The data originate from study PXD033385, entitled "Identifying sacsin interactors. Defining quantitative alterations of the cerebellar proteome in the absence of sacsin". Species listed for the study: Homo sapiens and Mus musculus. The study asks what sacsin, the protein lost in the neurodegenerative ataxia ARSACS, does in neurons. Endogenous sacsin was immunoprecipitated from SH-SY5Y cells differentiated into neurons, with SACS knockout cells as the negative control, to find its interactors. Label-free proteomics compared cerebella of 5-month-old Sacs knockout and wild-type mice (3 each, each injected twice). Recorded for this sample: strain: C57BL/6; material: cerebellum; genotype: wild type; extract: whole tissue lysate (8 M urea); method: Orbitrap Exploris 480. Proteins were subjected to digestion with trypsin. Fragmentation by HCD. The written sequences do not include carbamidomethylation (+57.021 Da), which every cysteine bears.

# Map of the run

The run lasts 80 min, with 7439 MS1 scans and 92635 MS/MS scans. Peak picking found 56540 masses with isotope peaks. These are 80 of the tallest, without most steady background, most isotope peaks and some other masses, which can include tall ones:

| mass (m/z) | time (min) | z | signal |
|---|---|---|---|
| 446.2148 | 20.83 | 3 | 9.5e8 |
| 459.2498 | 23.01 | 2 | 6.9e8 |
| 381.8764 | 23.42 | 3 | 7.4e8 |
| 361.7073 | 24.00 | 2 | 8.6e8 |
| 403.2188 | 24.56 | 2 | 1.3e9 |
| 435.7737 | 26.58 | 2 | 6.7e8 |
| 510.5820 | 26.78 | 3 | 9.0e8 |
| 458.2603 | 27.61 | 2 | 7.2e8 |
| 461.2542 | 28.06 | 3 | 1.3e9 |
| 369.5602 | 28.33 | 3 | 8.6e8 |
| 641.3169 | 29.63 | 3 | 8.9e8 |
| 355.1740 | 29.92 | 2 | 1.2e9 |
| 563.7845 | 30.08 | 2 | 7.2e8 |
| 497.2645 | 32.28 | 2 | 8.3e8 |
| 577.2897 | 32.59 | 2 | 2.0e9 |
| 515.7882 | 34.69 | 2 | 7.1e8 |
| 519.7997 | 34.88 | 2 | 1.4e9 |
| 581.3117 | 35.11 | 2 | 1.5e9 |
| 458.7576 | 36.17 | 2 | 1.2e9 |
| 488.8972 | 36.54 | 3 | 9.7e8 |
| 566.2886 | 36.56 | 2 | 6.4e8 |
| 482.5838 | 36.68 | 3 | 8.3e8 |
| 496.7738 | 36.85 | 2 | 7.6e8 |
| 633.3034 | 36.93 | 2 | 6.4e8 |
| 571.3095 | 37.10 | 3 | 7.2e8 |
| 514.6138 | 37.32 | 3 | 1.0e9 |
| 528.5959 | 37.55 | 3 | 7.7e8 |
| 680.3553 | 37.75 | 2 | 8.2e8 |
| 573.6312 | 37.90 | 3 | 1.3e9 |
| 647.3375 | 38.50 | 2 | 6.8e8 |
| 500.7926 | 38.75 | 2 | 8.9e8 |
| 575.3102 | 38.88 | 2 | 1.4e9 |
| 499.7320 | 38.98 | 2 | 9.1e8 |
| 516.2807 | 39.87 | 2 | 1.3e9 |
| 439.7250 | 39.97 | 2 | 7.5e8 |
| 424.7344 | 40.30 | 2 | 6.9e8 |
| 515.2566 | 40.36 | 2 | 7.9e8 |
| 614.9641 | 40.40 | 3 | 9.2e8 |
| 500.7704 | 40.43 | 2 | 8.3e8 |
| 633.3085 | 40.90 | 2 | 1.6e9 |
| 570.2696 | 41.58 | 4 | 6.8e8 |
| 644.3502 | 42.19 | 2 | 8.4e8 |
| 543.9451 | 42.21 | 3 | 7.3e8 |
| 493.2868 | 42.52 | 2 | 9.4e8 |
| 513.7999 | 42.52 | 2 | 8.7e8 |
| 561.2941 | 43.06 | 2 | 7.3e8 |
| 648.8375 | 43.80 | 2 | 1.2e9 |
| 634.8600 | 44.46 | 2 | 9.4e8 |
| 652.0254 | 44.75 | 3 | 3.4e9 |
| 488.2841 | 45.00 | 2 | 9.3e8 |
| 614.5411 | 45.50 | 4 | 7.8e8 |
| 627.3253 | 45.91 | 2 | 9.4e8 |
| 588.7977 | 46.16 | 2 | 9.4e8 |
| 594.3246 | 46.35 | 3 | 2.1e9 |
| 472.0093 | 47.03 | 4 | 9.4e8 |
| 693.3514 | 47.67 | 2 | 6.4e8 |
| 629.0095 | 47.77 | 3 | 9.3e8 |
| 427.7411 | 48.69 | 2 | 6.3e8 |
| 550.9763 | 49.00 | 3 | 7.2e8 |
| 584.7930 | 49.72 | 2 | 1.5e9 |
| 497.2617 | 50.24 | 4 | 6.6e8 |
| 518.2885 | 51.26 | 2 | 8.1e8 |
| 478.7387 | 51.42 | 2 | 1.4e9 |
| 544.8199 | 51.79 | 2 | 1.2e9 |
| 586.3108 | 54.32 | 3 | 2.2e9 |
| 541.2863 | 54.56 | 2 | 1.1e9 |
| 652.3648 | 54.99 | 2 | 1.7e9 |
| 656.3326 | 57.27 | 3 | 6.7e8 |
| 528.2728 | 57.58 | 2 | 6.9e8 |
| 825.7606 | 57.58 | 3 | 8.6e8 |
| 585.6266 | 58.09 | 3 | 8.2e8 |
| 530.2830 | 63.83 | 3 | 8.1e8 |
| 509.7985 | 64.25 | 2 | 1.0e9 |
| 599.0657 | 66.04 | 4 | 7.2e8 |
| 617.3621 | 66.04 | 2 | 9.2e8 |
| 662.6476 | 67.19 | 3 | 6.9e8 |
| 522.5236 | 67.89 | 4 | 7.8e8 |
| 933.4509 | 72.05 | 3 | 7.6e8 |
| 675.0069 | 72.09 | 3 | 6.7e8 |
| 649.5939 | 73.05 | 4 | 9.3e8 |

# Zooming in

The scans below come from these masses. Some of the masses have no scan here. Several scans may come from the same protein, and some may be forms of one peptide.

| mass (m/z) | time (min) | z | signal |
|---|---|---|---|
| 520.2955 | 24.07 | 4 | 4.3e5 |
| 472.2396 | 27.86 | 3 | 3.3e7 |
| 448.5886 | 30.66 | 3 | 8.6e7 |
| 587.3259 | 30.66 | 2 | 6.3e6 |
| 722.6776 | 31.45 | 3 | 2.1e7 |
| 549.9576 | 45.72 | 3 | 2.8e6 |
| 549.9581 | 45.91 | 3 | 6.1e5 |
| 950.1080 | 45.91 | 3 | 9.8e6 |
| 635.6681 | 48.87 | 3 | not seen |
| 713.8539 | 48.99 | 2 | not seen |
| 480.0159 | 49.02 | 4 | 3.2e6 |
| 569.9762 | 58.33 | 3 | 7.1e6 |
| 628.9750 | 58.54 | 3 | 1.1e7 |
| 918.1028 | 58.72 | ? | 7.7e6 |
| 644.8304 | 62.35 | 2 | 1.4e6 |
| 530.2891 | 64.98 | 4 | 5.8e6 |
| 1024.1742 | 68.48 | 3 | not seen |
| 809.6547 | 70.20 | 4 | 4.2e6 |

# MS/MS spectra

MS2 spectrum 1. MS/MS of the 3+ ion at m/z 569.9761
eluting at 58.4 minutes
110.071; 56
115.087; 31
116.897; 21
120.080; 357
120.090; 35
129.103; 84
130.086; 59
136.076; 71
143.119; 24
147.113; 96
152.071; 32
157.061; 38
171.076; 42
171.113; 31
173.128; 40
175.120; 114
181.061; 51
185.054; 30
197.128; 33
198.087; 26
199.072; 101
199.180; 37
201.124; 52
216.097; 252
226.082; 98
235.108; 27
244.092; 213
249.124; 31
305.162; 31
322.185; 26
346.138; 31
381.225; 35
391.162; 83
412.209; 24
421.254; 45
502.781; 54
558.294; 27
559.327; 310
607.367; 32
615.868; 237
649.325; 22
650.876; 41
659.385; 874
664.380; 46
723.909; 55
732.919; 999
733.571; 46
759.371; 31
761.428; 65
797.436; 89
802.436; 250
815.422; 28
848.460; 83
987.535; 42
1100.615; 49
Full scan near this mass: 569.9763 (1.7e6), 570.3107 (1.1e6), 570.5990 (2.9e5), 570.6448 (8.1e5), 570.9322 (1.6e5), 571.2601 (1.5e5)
Peak assignments:
175.120	y1 +R
322.185	y2 +F
421.254	y3 +V
607.367	y5 +SV
664.380	y6 +G
761.428	y7 +P
381.225	y7²⁺
848.460	y8 +S
502.781	y9²⁺ +R
559.327	y10²⁺ +L
615.868	y11²⁺ +I
659.385	y12²⁺ +S
732.919	y13²⁺ +F
797.436	y14²⁺ +E
244.092	b2 +NE
391.162	b3 +F
305.162	y2-NH3
987.535	y9-NH3
1100.615	y10-NH3
650.876	y12-NH3²⁺
723.909	y13-H2O²⁺
226.082	b2-H2O
216.097	a2
173.128	int SI-CO
201.124	int SI
235.108	int FS
120.080	immonium F
Best candidate: NEFSILRSPGSVVFR (confidence 0.99)

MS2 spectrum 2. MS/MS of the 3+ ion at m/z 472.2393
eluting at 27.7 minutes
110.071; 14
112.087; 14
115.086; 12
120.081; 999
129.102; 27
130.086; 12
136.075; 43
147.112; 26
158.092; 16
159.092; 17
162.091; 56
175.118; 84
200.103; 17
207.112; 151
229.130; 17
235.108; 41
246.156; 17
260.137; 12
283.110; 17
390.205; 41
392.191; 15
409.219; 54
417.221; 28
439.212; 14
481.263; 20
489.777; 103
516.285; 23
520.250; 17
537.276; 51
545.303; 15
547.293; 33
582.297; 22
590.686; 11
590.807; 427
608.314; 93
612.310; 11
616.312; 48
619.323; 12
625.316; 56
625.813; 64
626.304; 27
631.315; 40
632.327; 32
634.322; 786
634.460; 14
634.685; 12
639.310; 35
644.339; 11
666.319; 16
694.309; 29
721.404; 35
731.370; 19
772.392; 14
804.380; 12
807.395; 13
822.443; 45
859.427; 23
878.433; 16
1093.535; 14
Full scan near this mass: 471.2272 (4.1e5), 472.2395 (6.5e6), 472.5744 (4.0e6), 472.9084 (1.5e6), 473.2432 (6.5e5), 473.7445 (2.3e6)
Peak assignments:
175.118	y1 +R
246.156	y2 +A
409.219	y3 +Y
537.276	y4 +Q
608.314	y5 +A
721.404	y6 +I
822.443	y7 +T
489.777	y8²⁺ +R
547.293	y9²⁺ +D
590.807	y10²⁺ +S
634.322	y11²⁺ +S
235.108	b2 +FS
694.309	b6
807.395	b7 +I
878.433	b8 +A
158.092	y1-NH3
229.130	y2-NH3
392.191	y3-NH3
520.250	y4-NH3
481.263	y8-NH3²⁺
582.297	y10-NH3²⁺
625.316	y11-H2O²⁺
625.813	y11-NH3²⁺
207.112	a2
666.319	a6
200.103	int AQ
112.087	immonium R-NH3
120.081	immonium F
136.075	immonium Y
Best candidate: FSSDRTIAQYAR (confidence 0.99)

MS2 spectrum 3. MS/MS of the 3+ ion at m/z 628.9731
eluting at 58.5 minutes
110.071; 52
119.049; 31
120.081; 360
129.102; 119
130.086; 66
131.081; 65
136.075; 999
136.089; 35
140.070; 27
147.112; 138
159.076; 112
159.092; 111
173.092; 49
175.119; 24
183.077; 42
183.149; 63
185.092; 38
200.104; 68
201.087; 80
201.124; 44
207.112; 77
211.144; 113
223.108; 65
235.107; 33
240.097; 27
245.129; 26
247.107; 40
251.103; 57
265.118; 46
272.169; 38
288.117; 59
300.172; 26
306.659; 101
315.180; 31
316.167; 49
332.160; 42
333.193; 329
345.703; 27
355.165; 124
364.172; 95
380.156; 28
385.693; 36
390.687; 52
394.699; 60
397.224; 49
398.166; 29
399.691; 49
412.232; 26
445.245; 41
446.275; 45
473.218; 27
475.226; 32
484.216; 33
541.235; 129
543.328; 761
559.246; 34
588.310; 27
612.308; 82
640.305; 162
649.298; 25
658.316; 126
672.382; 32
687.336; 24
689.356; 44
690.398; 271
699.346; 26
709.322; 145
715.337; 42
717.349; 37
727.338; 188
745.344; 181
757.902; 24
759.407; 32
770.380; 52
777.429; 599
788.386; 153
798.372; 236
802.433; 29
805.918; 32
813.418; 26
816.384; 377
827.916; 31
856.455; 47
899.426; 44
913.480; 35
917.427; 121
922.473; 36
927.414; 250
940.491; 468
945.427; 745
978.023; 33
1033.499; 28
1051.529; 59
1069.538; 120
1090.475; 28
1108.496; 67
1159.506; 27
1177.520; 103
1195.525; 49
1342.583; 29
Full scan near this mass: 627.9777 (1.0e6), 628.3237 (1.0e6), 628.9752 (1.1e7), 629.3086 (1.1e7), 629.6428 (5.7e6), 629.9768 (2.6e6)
Peak assignments:
147.112	y1 +K
333.193	y2 +W
446.275	y3 +L
543.328	y4 +P
272.169	y4²⁺
690.398	y5 +F
345.703	y5²⁺
777.429	y6 +S
940.491	y7 +Y
1069.538	y8 +E
827.916	y14²⁺
559.246	b5
658.316	b6 +V
745.344	b7 +S
816.384	b8 +A
945.427	b9 +E
473.218	b9²⁺
1108.496	b10 +Y
1195.525	b11 +S
1342.583	b12 +F
129.102	y1-H2O
130.086	y1-NH3
315.180	y2-H2O
316.167	y2-NH3
922.473	y7-H2O
1051.529	y8-H2O
484.216	b4-H2O
541.235	b5-H2O
640.305	b6-H2O
727.338	b7-H2O
364.172	b7-H2O²⁺
798.372	b8-H2O
399.691	b8-H2O²⁺
927.414	b9-H2O
1090.475	b10-H2O
1177.520	b11-H2O
717.349	a7
788.386	a8
917.427	a9
131.081	int SA-CO
159.076	int SA
173.092	int AE-CO
183.077	int AE-H2O
183.149	int PL-CO
201.087	int AE
207.112	int SF-CO
211.144	int PL
223.108	int YS-CO
235.107	int SF
245.129	int FP
251.103	int YS
288.117	int SAE
300.172	int LW
332.160	int SFP
397.224	int PLW
445.245	int SFPL
120.081	immonium F
136.075	immonium Y
159.092	immonium W
Best candidate: ETDRGVSAEYSFPLWK (confidence 0.99)

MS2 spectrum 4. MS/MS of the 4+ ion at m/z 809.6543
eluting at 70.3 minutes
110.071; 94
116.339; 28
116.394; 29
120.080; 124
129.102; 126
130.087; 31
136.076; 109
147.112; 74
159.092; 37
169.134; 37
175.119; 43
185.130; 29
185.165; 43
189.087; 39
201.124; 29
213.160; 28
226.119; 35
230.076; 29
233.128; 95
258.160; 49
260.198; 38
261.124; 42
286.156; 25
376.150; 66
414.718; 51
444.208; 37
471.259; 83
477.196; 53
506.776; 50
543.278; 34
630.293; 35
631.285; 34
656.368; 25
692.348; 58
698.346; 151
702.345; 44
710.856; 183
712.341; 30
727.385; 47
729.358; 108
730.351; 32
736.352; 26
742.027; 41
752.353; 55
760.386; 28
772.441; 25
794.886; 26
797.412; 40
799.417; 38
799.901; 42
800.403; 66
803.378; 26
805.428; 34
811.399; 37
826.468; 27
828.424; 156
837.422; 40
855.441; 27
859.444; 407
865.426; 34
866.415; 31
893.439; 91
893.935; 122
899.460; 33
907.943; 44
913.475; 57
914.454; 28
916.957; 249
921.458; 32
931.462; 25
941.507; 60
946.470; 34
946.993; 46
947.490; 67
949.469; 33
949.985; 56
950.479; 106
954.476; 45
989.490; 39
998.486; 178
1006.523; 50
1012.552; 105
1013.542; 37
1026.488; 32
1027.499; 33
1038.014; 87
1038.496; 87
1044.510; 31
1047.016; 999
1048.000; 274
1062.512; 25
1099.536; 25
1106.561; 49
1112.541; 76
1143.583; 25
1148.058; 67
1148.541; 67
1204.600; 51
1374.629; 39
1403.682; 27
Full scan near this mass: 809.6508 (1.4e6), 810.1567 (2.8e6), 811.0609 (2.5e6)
Peak assignments:
175.119	y1 +R
261.124	y4²⁺ +NTM
947.490	y8
710.856	y12²⁺
760.386	y13²⁺ +V
859.444	y15²⁺ +TP
916.957	y16²⁺ +D
998.486	y17²⁺ +Y
1047.016	y18²⁺ +P
698.346	y18³⁺
1112.541	y19²⁺ +M
742.027	y19³⁺
1148.058	y20²⁺ +A
1204.600	y21²⁺ +L
286.156	b2 +WV
630.293	b5 +DTQ
729.358	b6 +V
828.424	b7 +V
941.507	b8 +L
1012.552	b9 +A
1143.583	b10 +M
1403.682	b12 +PY
543.278	y9-H2O²⁺
702.345	y12-NH3²⁺
799.901	y14-H2O²⁺
800.403	y14-NH3²⁺
907.943	y16-H2O²⁺
989.490	y17-H2O²⁺
1038.014	y18-H2O²⁺
1038.496	y18-NH3²⁺
712.341	b6-NH3
811.399	b7-NH3
258.160	a2
185.130	int LA
185.165	int VL-CO
213.160	int VL
376.150	int PYD
444.208	int VDTQ
477.196	int PYDT
136.076	immonium Y
159.092	immonium W
Best candidate: WVDTQVVLAMPYDTPVPGYRNNVVNTMR (confidence 0.99)

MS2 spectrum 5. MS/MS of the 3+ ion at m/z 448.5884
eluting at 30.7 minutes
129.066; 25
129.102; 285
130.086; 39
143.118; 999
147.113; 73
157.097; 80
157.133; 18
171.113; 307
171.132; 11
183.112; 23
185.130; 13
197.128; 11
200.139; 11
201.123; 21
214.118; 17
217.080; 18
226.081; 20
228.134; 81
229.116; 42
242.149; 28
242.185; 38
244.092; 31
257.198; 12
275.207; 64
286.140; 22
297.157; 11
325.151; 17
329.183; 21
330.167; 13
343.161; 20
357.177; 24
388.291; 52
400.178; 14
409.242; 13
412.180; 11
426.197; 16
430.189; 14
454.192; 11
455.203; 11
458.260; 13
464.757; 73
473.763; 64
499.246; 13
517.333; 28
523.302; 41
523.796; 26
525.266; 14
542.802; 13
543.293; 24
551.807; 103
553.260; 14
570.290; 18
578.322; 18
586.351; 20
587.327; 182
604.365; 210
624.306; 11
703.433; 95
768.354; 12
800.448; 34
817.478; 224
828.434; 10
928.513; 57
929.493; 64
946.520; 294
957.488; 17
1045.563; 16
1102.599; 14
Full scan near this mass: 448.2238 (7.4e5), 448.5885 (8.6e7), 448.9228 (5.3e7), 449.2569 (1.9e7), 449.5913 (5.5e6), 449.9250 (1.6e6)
Peak assignments:
147.113	y1 +K
275.207	y2 +K
388.291	y3 +L
517.333	y4 +E
604.365	y5 +S
703.433	y6 +V
817.478	y7 +N
409.242	y7²⁺
946.520	y8 +E
473.763	y8²⁺
523.302	y9²⁺ +V
1102.599	y10 +G
551.807	y10²⁺
587.327	y11²⁺ +A
171.113	b2 +GL
242.149	b3 +A
129.102	y1-H2O
130.086	y1-NH3
257.198	y2-H2O
586.351	y5-H2O
800.448	y7-NH3
928.513	y8-H2O
929.493	y8-NH3
464.757	y8-H2O²⁺
542.802	y10-H2O²⁺
543.293	y10-NH3²⁺
578.322	y11-H2O²⁺
143.118	a2
129.066	int AG
157.097	int GV
157.133	int LA-CO
185.130	int LA
201.123	int VE-CO
214.118	int NV
217.080	int SE
226.081	int EN-H2O
228.134	int AGV
229.116	int VE
242.185	int LK
244.092	int EN
286.140	int GVE
325.151	int VEN-H2O
330.167	int SEL
343.161	int VEN
357.177	int AGVE
430.189	int ENVS
458.260	int SELK
Best candidate: GLAGVENVSELKK (confidence 0.99)

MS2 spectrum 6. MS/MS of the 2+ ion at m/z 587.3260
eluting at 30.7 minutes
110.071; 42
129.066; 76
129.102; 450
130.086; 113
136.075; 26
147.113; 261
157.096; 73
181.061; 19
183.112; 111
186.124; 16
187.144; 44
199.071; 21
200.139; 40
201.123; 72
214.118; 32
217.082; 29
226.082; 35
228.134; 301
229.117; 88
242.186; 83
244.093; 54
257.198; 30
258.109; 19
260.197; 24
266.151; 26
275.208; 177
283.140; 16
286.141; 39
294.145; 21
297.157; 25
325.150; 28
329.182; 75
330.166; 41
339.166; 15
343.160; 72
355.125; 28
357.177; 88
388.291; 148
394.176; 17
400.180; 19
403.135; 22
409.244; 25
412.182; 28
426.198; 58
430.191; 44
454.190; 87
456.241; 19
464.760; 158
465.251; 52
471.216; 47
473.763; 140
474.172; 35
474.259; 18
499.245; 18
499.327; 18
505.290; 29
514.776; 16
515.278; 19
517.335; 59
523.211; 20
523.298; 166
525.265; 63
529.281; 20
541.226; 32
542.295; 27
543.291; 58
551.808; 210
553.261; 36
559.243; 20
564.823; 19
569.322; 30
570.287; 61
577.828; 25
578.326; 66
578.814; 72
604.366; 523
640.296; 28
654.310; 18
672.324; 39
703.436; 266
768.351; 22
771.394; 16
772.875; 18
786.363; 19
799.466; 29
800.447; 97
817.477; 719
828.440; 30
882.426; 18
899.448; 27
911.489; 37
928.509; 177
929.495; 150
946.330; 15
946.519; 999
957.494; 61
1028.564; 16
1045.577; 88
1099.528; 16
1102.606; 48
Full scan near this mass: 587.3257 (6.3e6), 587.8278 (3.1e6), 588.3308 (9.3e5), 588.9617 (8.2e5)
Relative to scan 5, this peptide measures about 170.11 Da lighter. The two peak together, so the shorter may have broken off the longer in the ion source. Recurring here: scan 5's y6, y7, y7²⁺, y8, y8²⁺, y9²⁺, y10 and y10²⁺.
Peak assignments:
147.113	y1 +K
275.208	y2 +K
388.291	y3 +L
517.335	y4 +E
604.366	y5 +S
703.436	y6 +V
817.477	y7 +N
409.244	y7²⁺
946.519	y8 +E
473.763	y8²⁺
523.298	y9²⁺ +V
1102.606	y10 +G
551.808	y10²⁺
129.066	b2 +AG
228.134	b3 +V
357.177	b4 +E
471.216	b5 +N
570.287	b6 +V
786.363	b8 +SE
899.448	b9 +L
129.102	y1-H2O
130.086	y1-NH3
257.198	y2-H2O
499.327	y4-H2O
799.466	y7-H2O
800.447	y7-NH3
928.509	y8-H2O
929.495	y8-NH3
464.760	y8-H2O²⁺
465.251	y8-NH3²⁺
1028.564	y9-NH3
543.291	y10-NH3²⁺
339.166	b4-H2O
454.190	b5-NH3
553.261	b6-NH3
640.296	b7-NH3
768.351	b8-H2O
882.426	b9-NH3
200.139	a3
329.182	a4
542.295	a6
578.326	prec-H2O²⁺
578.814	prec-NH3²⁺
157.096	int GV
186.124	int NV-CO
199.071	int SE-H2O
201.123	int VE-CO
214.118	int NV
217.082	int SE
226.082	int EN-H2O
229.117	int VE
242.186	int LK
244.093	int EN
286.141	int GVE
325.150	int VEN-H2O
330.166	int SEL
343.160	int VEN
400.180	int GVEN
430.191	int ENVS
Best candidate: AGVENVSELKK (confidence 0.99)

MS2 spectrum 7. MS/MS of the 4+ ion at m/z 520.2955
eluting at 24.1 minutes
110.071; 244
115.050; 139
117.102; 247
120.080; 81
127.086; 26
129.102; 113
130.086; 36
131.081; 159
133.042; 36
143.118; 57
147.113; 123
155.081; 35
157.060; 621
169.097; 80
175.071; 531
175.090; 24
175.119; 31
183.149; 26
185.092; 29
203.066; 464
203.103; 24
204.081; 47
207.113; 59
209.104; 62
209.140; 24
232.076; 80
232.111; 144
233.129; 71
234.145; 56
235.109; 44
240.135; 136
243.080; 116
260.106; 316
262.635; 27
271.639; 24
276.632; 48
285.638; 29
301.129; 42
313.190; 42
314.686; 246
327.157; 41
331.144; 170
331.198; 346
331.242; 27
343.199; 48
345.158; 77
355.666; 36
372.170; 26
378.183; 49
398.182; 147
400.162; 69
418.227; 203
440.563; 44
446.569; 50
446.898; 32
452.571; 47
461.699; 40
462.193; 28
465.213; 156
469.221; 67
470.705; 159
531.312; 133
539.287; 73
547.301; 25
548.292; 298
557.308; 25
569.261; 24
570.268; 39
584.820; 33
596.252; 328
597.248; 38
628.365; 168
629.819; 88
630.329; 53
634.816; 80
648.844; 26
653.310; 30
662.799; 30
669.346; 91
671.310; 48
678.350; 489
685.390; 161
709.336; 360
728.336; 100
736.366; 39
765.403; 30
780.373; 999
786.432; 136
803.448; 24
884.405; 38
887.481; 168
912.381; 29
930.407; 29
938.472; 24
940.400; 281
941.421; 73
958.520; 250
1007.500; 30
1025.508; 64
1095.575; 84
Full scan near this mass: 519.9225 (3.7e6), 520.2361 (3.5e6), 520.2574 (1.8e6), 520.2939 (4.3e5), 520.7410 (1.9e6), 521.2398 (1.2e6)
Peak assignments: none
Best candidate: unidentified
Several fragments fit a peptide of similar m/z: SDPYHATTGPLSPSK, charge 3, m/z 519.92; its peaks: y1 147.113, b2 203.066, y2 234.145, y3 331.198, y4 418.227, y5 531.312, y6 628.365, y7 685.390, y8 786.432, y9 887.481, y10 958.520, y11 1095.575

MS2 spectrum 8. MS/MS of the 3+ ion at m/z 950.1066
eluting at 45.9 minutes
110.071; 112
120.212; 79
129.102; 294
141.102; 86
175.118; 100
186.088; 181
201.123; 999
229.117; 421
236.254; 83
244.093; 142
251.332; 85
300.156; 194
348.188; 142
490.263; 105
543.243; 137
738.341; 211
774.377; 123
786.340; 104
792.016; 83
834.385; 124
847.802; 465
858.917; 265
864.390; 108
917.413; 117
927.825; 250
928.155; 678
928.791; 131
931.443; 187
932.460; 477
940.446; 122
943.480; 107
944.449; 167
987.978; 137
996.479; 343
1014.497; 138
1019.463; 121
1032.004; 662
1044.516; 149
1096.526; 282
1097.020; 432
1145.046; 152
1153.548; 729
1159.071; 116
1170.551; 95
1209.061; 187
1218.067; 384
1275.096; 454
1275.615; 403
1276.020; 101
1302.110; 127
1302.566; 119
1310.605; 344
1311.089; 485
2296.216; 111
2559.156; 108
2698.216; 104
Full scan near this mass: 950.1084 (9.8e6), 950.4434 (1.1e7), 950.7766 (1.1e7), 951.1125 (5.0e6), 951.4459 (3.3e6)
Peak assignments:
348.188	y3 +SNK
490.263	y5 +AA
834.385	y8 +NTE
1044.516	y10 +PL
738.341	y13²⁺ +RDC
858.917	y15²⁺ +QI
932.460	y16²⁺ +F
996.479	y17²⁺ +Q
1032.004	y18²⁺ +A
1096.526	y19²⁺ +E
1153.548	y20²⁺ +N
1218.067	y21²⁺ +E
1275.096	y22²⁺ +N
1310.605	y23²⁺ +A
229.117	b2 +DI
300.156	b3 +A
543.243	b5 +NE
786.340	b7 +NE
129.102	y1-H2O
1302.566	y12-NH3
987.978	y17-NH3²⁺
1145.046	y20-NH3²⁺
1209.061	y21-H2O²⁺
1302.110	y23-NH3²⁺
201.123	a2
944.449	prec-NH3³⁺
186.088	int AN
244.093	int NE
1097.020	y19²⁺ iso1
Best candidate: DIANENEAQFQIRDCPLNTEAASNK (confidence 0.99)

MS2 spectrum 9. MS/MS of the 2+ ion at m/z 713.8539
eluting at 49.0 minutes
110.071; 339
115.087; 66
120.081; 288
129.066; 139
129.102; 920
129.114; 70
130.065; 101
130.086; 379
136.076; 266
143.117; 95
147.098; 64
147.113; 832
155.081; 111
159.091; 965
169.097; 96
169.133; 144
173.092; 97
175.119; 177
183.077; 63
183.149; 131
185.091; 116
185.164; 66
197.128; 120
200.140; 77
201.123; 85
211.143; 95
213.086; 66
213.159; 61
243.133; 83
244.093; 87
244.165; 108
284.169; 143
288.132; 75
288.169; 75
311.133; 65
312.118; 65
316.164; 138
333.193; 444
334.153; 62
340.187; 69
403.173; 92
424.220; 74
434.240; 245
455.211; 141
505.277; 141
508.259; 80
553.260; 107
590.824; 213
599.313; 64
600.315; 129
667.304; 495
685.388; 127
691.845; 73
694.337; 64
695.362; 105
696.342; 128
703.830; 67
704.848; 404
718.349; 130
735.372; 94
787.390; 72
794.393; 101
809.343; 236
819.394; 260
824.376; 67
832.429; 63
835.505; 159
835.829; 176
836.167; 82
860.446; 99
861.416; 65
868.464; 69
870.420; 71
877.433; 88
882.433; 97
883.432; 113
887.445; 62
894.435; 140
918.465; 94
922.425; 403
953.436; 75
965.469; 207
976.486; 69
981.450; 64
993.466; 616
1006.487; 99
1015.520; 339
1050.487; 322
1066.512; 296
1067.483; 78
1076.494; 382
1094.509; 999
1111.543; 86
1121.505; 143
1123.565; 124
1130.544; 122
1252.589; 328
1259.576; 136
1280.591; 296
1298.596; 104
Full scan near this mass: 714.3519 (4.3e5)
Peak assignments:
147.113	y1 +K
333.193	y2 +W
434.240	y3 +T
505.277	y4 +A
590.824	y9²⁺
403.173	b3 +MDR
809.343	b6 +QMF
922.425	b7 +L
993.466	b8 +A
1094.509	b9 +T
1280.591	b10 +W
129.102	y1-H2O
130.086	y1-NH3
316.164	y2-NH3
1076.494	b9-H2O
894.435	a7
965.469	a8
1066.512	a9
1252.589	a10
704.848	prec-H2O²⁺
120.081	immonium F
129.114	immonium R
159.091	immonium W
Best candidate: MDRQMFLATWK (confidence 0.99)

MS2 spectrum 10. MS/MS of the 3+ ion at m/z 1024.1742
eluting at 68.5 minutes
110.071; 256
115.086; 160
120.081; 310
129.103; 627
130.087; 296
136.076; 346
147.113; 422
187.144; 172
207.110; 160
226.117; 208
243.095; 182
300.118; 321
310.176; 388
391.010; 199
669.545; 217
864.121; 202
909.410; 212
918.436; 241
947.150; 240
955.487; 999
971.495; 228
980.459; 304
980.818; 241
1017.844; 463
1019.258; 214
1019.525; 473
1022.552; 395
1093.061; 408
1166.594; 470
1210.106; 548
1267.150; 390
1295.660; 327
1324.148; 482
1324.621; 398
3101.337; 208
Peak assignments:
147.113	y1 +K
310.176	y2 +Y
955.487	y16²⁺
1019.525	y17²⁺ +K
1093.061	y18²⁺ +F
1166.594	y19²⁺ +F
1210.106	y20²⁺ +S
947.150	y24³⁺
129.103	y1-H2O
130.087	y1-NH3
300.118	b3-H2O
1017.844	prec-H2O³⁺
226.117	int PQ
120.081	immonium F
136.076	immonium Y
Best candidate: ETSYGLSFFKPQPGNFERNFSVNLYK with an M+1 precursor (confidence 0.90)

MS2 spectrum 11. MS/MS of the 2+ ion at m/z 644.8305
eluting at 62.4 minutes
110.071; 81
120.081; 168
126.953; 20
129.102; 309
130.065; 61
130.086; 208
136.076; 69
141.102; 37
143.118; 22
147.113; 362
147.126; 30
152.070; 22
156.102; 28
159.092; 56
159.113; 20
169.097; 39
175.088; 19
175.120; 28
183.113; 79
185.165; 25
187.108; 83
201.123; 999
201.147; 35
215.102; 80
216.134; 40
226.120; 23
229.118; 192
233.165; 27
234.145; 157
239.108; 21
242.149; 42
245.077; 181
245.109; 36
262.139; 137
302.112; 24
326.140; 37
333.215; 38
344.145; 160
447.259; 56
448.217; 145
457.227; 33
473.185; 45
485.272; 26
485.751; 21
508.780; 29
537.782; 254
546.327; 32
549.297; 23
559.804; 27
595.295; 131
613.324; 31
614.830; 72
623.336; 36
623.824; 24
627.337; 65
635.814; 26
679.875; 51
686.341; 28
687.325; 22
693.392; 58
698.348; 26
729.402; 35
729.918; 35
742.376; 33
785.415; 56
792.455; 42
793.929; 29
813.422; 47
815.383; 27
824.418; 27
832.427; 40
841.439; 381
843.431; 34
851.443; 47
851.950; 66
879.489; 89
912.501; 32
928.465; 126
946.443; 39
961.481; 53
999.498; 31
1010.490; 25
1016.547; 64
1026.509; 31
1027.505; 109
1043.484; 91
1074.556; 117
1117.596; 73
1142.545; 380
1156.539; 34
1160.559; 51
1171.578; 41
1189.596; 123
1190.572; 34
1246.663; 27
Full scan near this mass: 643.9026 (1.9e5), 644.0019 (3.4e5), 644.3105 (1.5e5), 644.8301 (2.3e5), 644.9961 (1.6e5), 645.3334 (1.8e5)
Peak assignments:
147.113	y1 +K
262.139	y2 +D
448.217	y3 +W
832.427	y6 +RLD
961.481	y7 +E
1074.556	y8 +L
537.782	y8²⁺
595.295	y9²⁺ +D
215.102	b2 +VD
457.227	b4 +LE
613.324	b5 +R
841.439	b7 +LD
1142.545	b9 +WD
129.102	y1-H2O
130.086	y1-NH3
1171.578	y9-H2O
824.418	b7-NH3
1010.490	b8-NH3
187.108	a2
159.092	immonium W
Best candidate: VDLERLDWDK (confidence 0.99)

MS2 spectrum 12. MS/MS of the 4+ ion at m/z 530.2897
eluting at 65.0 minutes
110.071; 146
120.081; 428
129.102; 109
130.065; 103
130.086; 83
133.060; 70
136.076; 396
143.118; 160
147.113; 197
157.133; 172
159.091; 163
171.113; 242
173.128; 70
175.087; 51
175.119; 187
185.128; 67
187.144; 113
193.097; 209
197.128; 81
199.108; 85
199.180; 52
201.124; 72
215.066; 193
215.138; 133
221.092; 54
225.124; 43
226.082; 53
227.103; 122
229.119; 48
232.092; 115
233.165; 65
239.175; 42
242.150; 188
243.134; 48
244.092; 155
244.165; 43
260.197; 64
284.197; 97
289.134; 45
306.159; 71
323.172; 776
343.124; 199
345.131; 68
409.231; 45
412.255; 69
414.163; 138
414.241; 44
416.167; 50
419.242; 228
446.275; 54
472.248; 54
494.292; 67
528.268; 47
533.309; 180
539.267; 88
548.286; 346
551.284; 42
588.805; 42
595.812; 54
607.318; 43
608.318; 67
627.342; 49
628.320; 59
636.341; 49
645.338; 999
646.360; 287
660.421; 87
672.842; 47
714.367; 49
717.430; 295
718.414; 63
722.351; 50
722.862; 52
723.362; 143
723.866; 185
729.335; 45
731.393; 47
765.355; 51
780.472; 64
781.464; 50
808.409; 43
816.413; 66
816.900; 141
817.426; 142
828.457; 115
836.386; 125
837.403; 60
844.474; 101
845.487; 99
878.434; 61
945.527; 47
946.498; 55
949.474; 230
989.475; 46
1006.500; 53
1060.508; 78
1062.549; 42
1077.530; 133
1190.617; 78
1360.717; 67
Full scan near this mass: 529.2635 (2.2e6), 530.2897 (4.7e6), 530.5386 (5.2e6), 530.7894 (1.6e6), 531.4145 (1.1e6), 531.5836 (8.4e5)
Peak assignments:
175.119	y1 +R
306.159	y2 +M
419.242	y3 +L
548.286	y4 +E
645.338	y5 +P
323.172	y5²⁺
171.113	b2 +VA
284.197	b3 +I
412.255	b4 +Q
588.805	b11²⁺
1360.717	b13 +LA
289.134	y2-NH3
636.341	b12-H2O²⁺
143.118	a2
110.071	immonium H
Best candidate: VAIQLNDTHPSLAIPELMR (confidence 0.80)

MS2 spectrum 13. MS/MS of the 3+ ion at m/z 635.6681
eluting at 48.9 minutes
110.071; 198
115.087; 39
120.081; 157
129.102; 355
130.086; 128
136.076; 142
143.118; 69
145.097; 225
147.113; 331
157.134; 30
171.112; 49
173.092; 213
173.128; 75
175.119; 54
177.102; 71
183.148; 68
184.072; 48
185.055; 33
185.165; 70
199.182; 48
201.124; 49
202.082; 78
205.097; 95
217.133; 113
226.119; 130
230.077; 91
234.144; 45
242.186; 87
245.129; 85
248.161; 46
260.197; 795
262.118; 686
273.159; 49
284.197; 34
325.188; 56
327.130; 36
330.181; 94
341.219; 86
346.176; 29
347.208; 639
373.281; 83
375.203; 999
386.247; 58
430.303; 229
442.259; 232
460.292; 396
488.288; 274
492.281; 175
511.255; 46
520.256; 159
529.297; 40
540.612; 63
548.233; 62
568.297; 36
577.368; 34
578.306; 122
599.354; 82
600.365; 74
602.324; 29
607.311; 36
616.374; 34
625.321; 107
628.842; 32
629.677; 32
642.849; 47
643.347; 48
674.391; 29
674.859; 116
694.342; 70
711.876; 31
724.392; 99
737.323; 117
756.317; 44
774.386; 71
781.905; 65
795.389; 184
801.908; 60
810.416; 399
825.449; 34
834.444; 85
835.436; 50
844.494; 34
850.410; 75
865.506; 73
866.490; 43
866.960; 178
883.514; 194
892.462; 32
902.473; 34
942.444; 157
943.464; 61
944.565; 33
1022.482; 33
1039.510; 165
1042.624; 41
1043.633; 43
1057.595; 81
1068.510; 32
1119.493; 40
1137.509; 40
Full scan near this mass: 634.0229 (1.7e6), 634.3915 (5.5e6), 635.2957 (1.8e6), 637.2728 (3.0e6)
Peak assignments:
175.119	y1 +R
883.514	y8
442.259	y8²⁺
568.297	y10²⁺ +HD
625.321	y11²⁺ +N
674.859	y12²⁺ +V
724.392	y13²⁺ +V
781.905	y14²⁺ +D
810.416	y15²⁺ +G
540.612	y15³⁺
866.960	y16²⁺ +I
578.306	y16³⁺
902.473	y17²⁺ +A
173.092	b2 +TA
1022.482	b10
865.506	y8-H2O
866.490	y8-NH3
801.908	y15-NH3²⁺
325.188	b4-H2O
145.097	a2
110.071	immonium H
Best candidate: TAIGDVVNHDPAVGDRLR (confidence 0.99)

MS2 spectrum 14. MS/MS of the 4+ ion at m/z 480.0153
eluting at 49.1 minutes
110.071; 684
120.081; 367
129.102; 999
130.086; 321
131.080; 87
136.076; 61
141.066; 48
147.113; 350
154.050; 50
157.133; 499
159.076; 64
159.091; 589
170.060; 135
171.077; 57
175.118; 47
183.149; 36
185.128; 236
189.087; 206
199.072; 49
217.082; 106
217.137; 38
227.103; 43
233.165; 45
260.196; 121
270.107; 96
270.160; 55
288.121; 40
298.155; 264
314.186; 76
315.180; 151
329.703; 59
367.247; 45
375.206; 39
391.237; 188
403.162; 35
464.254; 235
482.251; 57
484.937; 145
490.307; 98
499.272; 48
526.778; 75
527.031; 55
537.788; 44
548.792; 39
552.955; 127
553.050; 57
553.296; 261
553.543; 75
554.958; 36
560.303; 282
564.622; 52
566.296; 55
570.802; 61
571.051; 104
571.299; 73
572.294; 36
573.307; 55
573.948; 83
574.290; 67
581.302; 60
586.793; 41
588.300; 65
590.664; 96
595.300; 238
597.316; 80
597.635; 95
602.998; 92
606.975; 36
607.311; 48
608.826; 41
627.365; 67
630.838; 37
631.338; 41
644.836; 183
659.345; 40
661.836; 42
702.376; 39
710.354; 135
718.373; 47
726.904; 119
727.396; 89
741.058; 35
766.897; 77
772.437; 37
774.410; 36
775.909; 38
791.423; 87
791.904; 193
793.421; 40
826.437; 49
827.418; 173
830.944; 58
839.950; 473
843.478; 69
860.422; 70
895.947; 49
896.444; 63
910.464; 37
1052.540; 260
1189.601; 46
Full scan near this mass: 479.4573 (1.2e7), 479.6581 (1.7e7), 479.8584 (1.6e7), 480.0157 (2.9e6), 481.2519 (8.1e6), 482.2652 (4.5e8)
Peak assignments:
175.118	y1 +R
329.703	y5²⁺
464.254	y8²⁺ +PGD
537.788	y9²⁺ +F
573.307	y10²⁺ +A
608.826	y11²⁺ +A
590.664	y16³⁺
375.206	b3 +FLN
843.478	b8
233.165	a2
120.081	immonium F
Best candidate: FLNRVAAAFPGDVDRLR (confidence 0.90)

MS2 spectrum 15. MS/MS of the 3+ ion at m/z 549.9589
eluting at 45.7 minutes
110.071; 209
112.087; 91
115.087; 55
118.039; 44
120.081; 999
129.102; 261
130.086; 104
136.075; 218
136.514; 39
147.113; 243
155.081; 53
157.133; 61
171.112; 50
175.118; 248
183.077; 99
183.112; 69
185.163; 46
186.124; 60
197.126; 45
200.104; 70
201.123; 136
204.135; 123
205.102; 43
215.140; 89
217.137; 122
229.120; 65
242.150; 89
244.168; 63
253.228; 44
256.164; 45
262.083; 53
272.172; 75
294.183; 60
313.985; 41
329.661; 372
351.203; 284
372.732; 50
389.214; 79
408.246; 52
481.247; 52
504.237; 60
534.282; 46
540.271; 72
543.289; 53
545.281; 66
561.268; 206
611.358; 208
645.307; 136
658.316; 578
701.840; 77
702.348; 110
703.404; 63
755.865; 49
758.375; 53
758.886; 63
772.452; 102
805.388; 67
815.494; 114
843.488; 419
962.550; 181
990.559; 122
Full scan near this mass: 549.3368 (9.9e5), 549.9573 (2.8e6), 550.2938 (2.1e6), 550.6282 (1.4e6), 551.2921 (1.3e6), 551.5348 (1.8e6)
Relative to scan 14, the neutral mass is about 269.18 Da lighter. Shared peaks include that scan's b8 and y1. Shifted by that mass, divided by the ion's charge: scan 14's y8²⁺ to 329.661 (y6²⁺ here).
Peak assignments:
175.118	y1 +R
389.214	y3 +VD
504.237	y4 +D
561.268	y5 +G
658.316	y6 +P
329.661	y6²⁺
805.388	y7 +F
351.203	b6²⁺
772.452	b7 +A
843.488	b8 +A
990.559	b9 +F
815.494	a8
155.081	int PG
171.112	int VA
242.150	int VAA
112.087	immonium R-NH3
120.081	immonium F
Best candidate: FLNRVAAAFPGDVDR (confidence 0.99)

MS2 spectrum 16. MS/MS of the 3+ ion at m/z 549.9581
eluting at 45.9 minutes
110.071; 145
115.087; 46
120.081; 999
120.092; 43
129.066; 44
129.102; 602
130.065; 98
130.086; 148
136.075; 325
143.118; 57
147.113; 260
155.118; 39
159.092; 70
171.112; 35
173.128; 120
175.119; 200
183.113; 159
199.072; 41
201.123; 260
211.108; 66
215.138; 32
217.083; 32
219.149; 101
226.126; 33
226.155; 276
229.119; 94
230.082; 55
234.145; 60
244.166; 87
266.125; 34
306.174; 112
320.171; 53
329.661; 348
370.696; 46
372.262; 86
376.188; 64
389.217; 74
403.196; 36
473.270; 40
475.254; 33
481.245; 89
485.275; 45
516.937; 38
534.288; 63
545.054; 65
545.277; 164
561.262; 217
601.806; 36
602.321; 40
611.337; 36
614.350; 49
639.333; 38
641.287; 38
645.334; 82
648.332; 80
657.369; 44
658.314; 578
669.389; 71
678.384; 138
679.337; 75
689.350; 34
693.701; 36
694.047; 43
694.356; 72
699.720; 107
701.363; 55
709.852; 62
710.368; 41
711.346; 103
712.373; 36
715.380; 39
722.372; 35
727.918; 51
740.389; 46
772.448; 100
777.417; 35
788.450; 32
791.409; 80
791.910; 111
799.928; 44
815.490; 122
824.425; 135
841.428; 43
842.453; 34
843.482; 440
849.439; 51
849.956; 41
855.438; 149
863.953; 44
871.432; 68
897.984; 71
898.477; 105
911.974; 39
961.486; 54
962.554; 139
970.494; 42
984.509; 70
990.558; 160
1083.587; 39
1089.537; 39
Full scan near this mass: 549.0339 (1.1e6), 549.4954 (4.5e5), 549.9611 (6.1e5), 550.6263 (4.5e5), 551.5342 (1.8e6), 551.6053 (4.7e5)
Same precursor as scan 15 and at about the same time. Shared peaks include scan 15's b7, b8, b9, y1, y3, y5, y6 and y6²⁺.
Peak assignments:
175.119	y1 +R
389.217	y3 +VD
561.262	y5 +GD
658.314	y6 +P
329.661	y6²⁺
403.196	y7²⁺ +F
694.356	y13²⁺
772.448	b7
843.482	b8 +A
990.558	b9 +F
641.287	y6-NH3
815.490	a8
962.554	a9
120.081	immonium F
Best candidate: FLNRVAAAFPGDVDR (confidence 0.99)

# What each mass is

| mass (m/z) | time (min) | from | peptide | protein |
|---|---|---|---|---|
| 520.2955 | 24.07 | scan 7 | unlabelled | - |
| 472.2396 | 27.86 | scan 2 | FSSDRTIAQYAR | Pygm |
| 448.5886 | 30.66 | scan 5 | GLAGVENVSELKK | Pygm |
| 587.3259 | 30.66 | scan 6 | AGVENVSELKK | Pygm |
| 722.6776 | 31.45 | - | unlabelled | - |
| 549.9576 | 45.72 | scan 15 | FLNRVAAAFPGDVDR | Pygm |
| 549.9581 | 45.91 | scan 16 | FLNRVAAAFPGDVDR | Pygm |
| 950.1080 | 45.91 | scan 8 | DIANENEAQFQIRDCPLNTEAASNK | Ap1b1 |
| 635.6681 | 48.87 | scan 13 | TAIGDVVNHDPAVGDRLR | Pygm |
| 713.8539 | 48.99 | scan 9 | MDRQMFLATWK | Ap1b1 |
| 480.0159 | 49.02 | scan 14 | FLNRVAAAFPGDVDRLR | Pygm |
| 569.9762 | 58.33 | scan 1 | NEFSILRSPGSVVFR | Atp6ap2 |
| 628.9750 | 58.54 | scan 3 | ETDRGVSAEYSFPLWK | Samm50 |
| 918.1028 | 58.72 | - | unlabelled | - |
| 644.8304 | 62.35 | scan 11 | VDLERLDWDK | Pygm |
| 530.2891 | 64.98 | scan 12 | VAIQLNDTHPSLAIPELMR (uncertain) | Pygm, if the peptide is right |
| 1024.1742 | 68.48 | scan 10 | ETSYGLSFFKPQPGNFERNFSVNLYK with an M+1 precursor | Samm50 |
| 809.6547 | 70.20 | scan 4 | WVDTQVVLAMPYDTPVPGYRNNVVNTMR | Pygm |

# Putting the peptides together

- Scans 2, 4, 5, 6, 11, 13, 14, 15 and 16: 8 peptides of Glycogen phosphorylase, muscle form (Pygm, Q9WUB3). These scans cover residues 18-30, 216-243, 355-364, 411-427, 625-642 and 812-823 of its 842 residues. Scan 12 may belong here too.
- Scans 3 and 10: 2 peptides of Sorting and assembly machinery component 50 homolog (Samm50, Q8BGH2). These scans cover residues 169-194 and 206-221 of its 469 residues.
- Scans 8 and 9: 2 peptides of AP-1 complex subunit beta-1 (Ap1b1, O35643). These scans cover residues 838-873 of its 943 residues.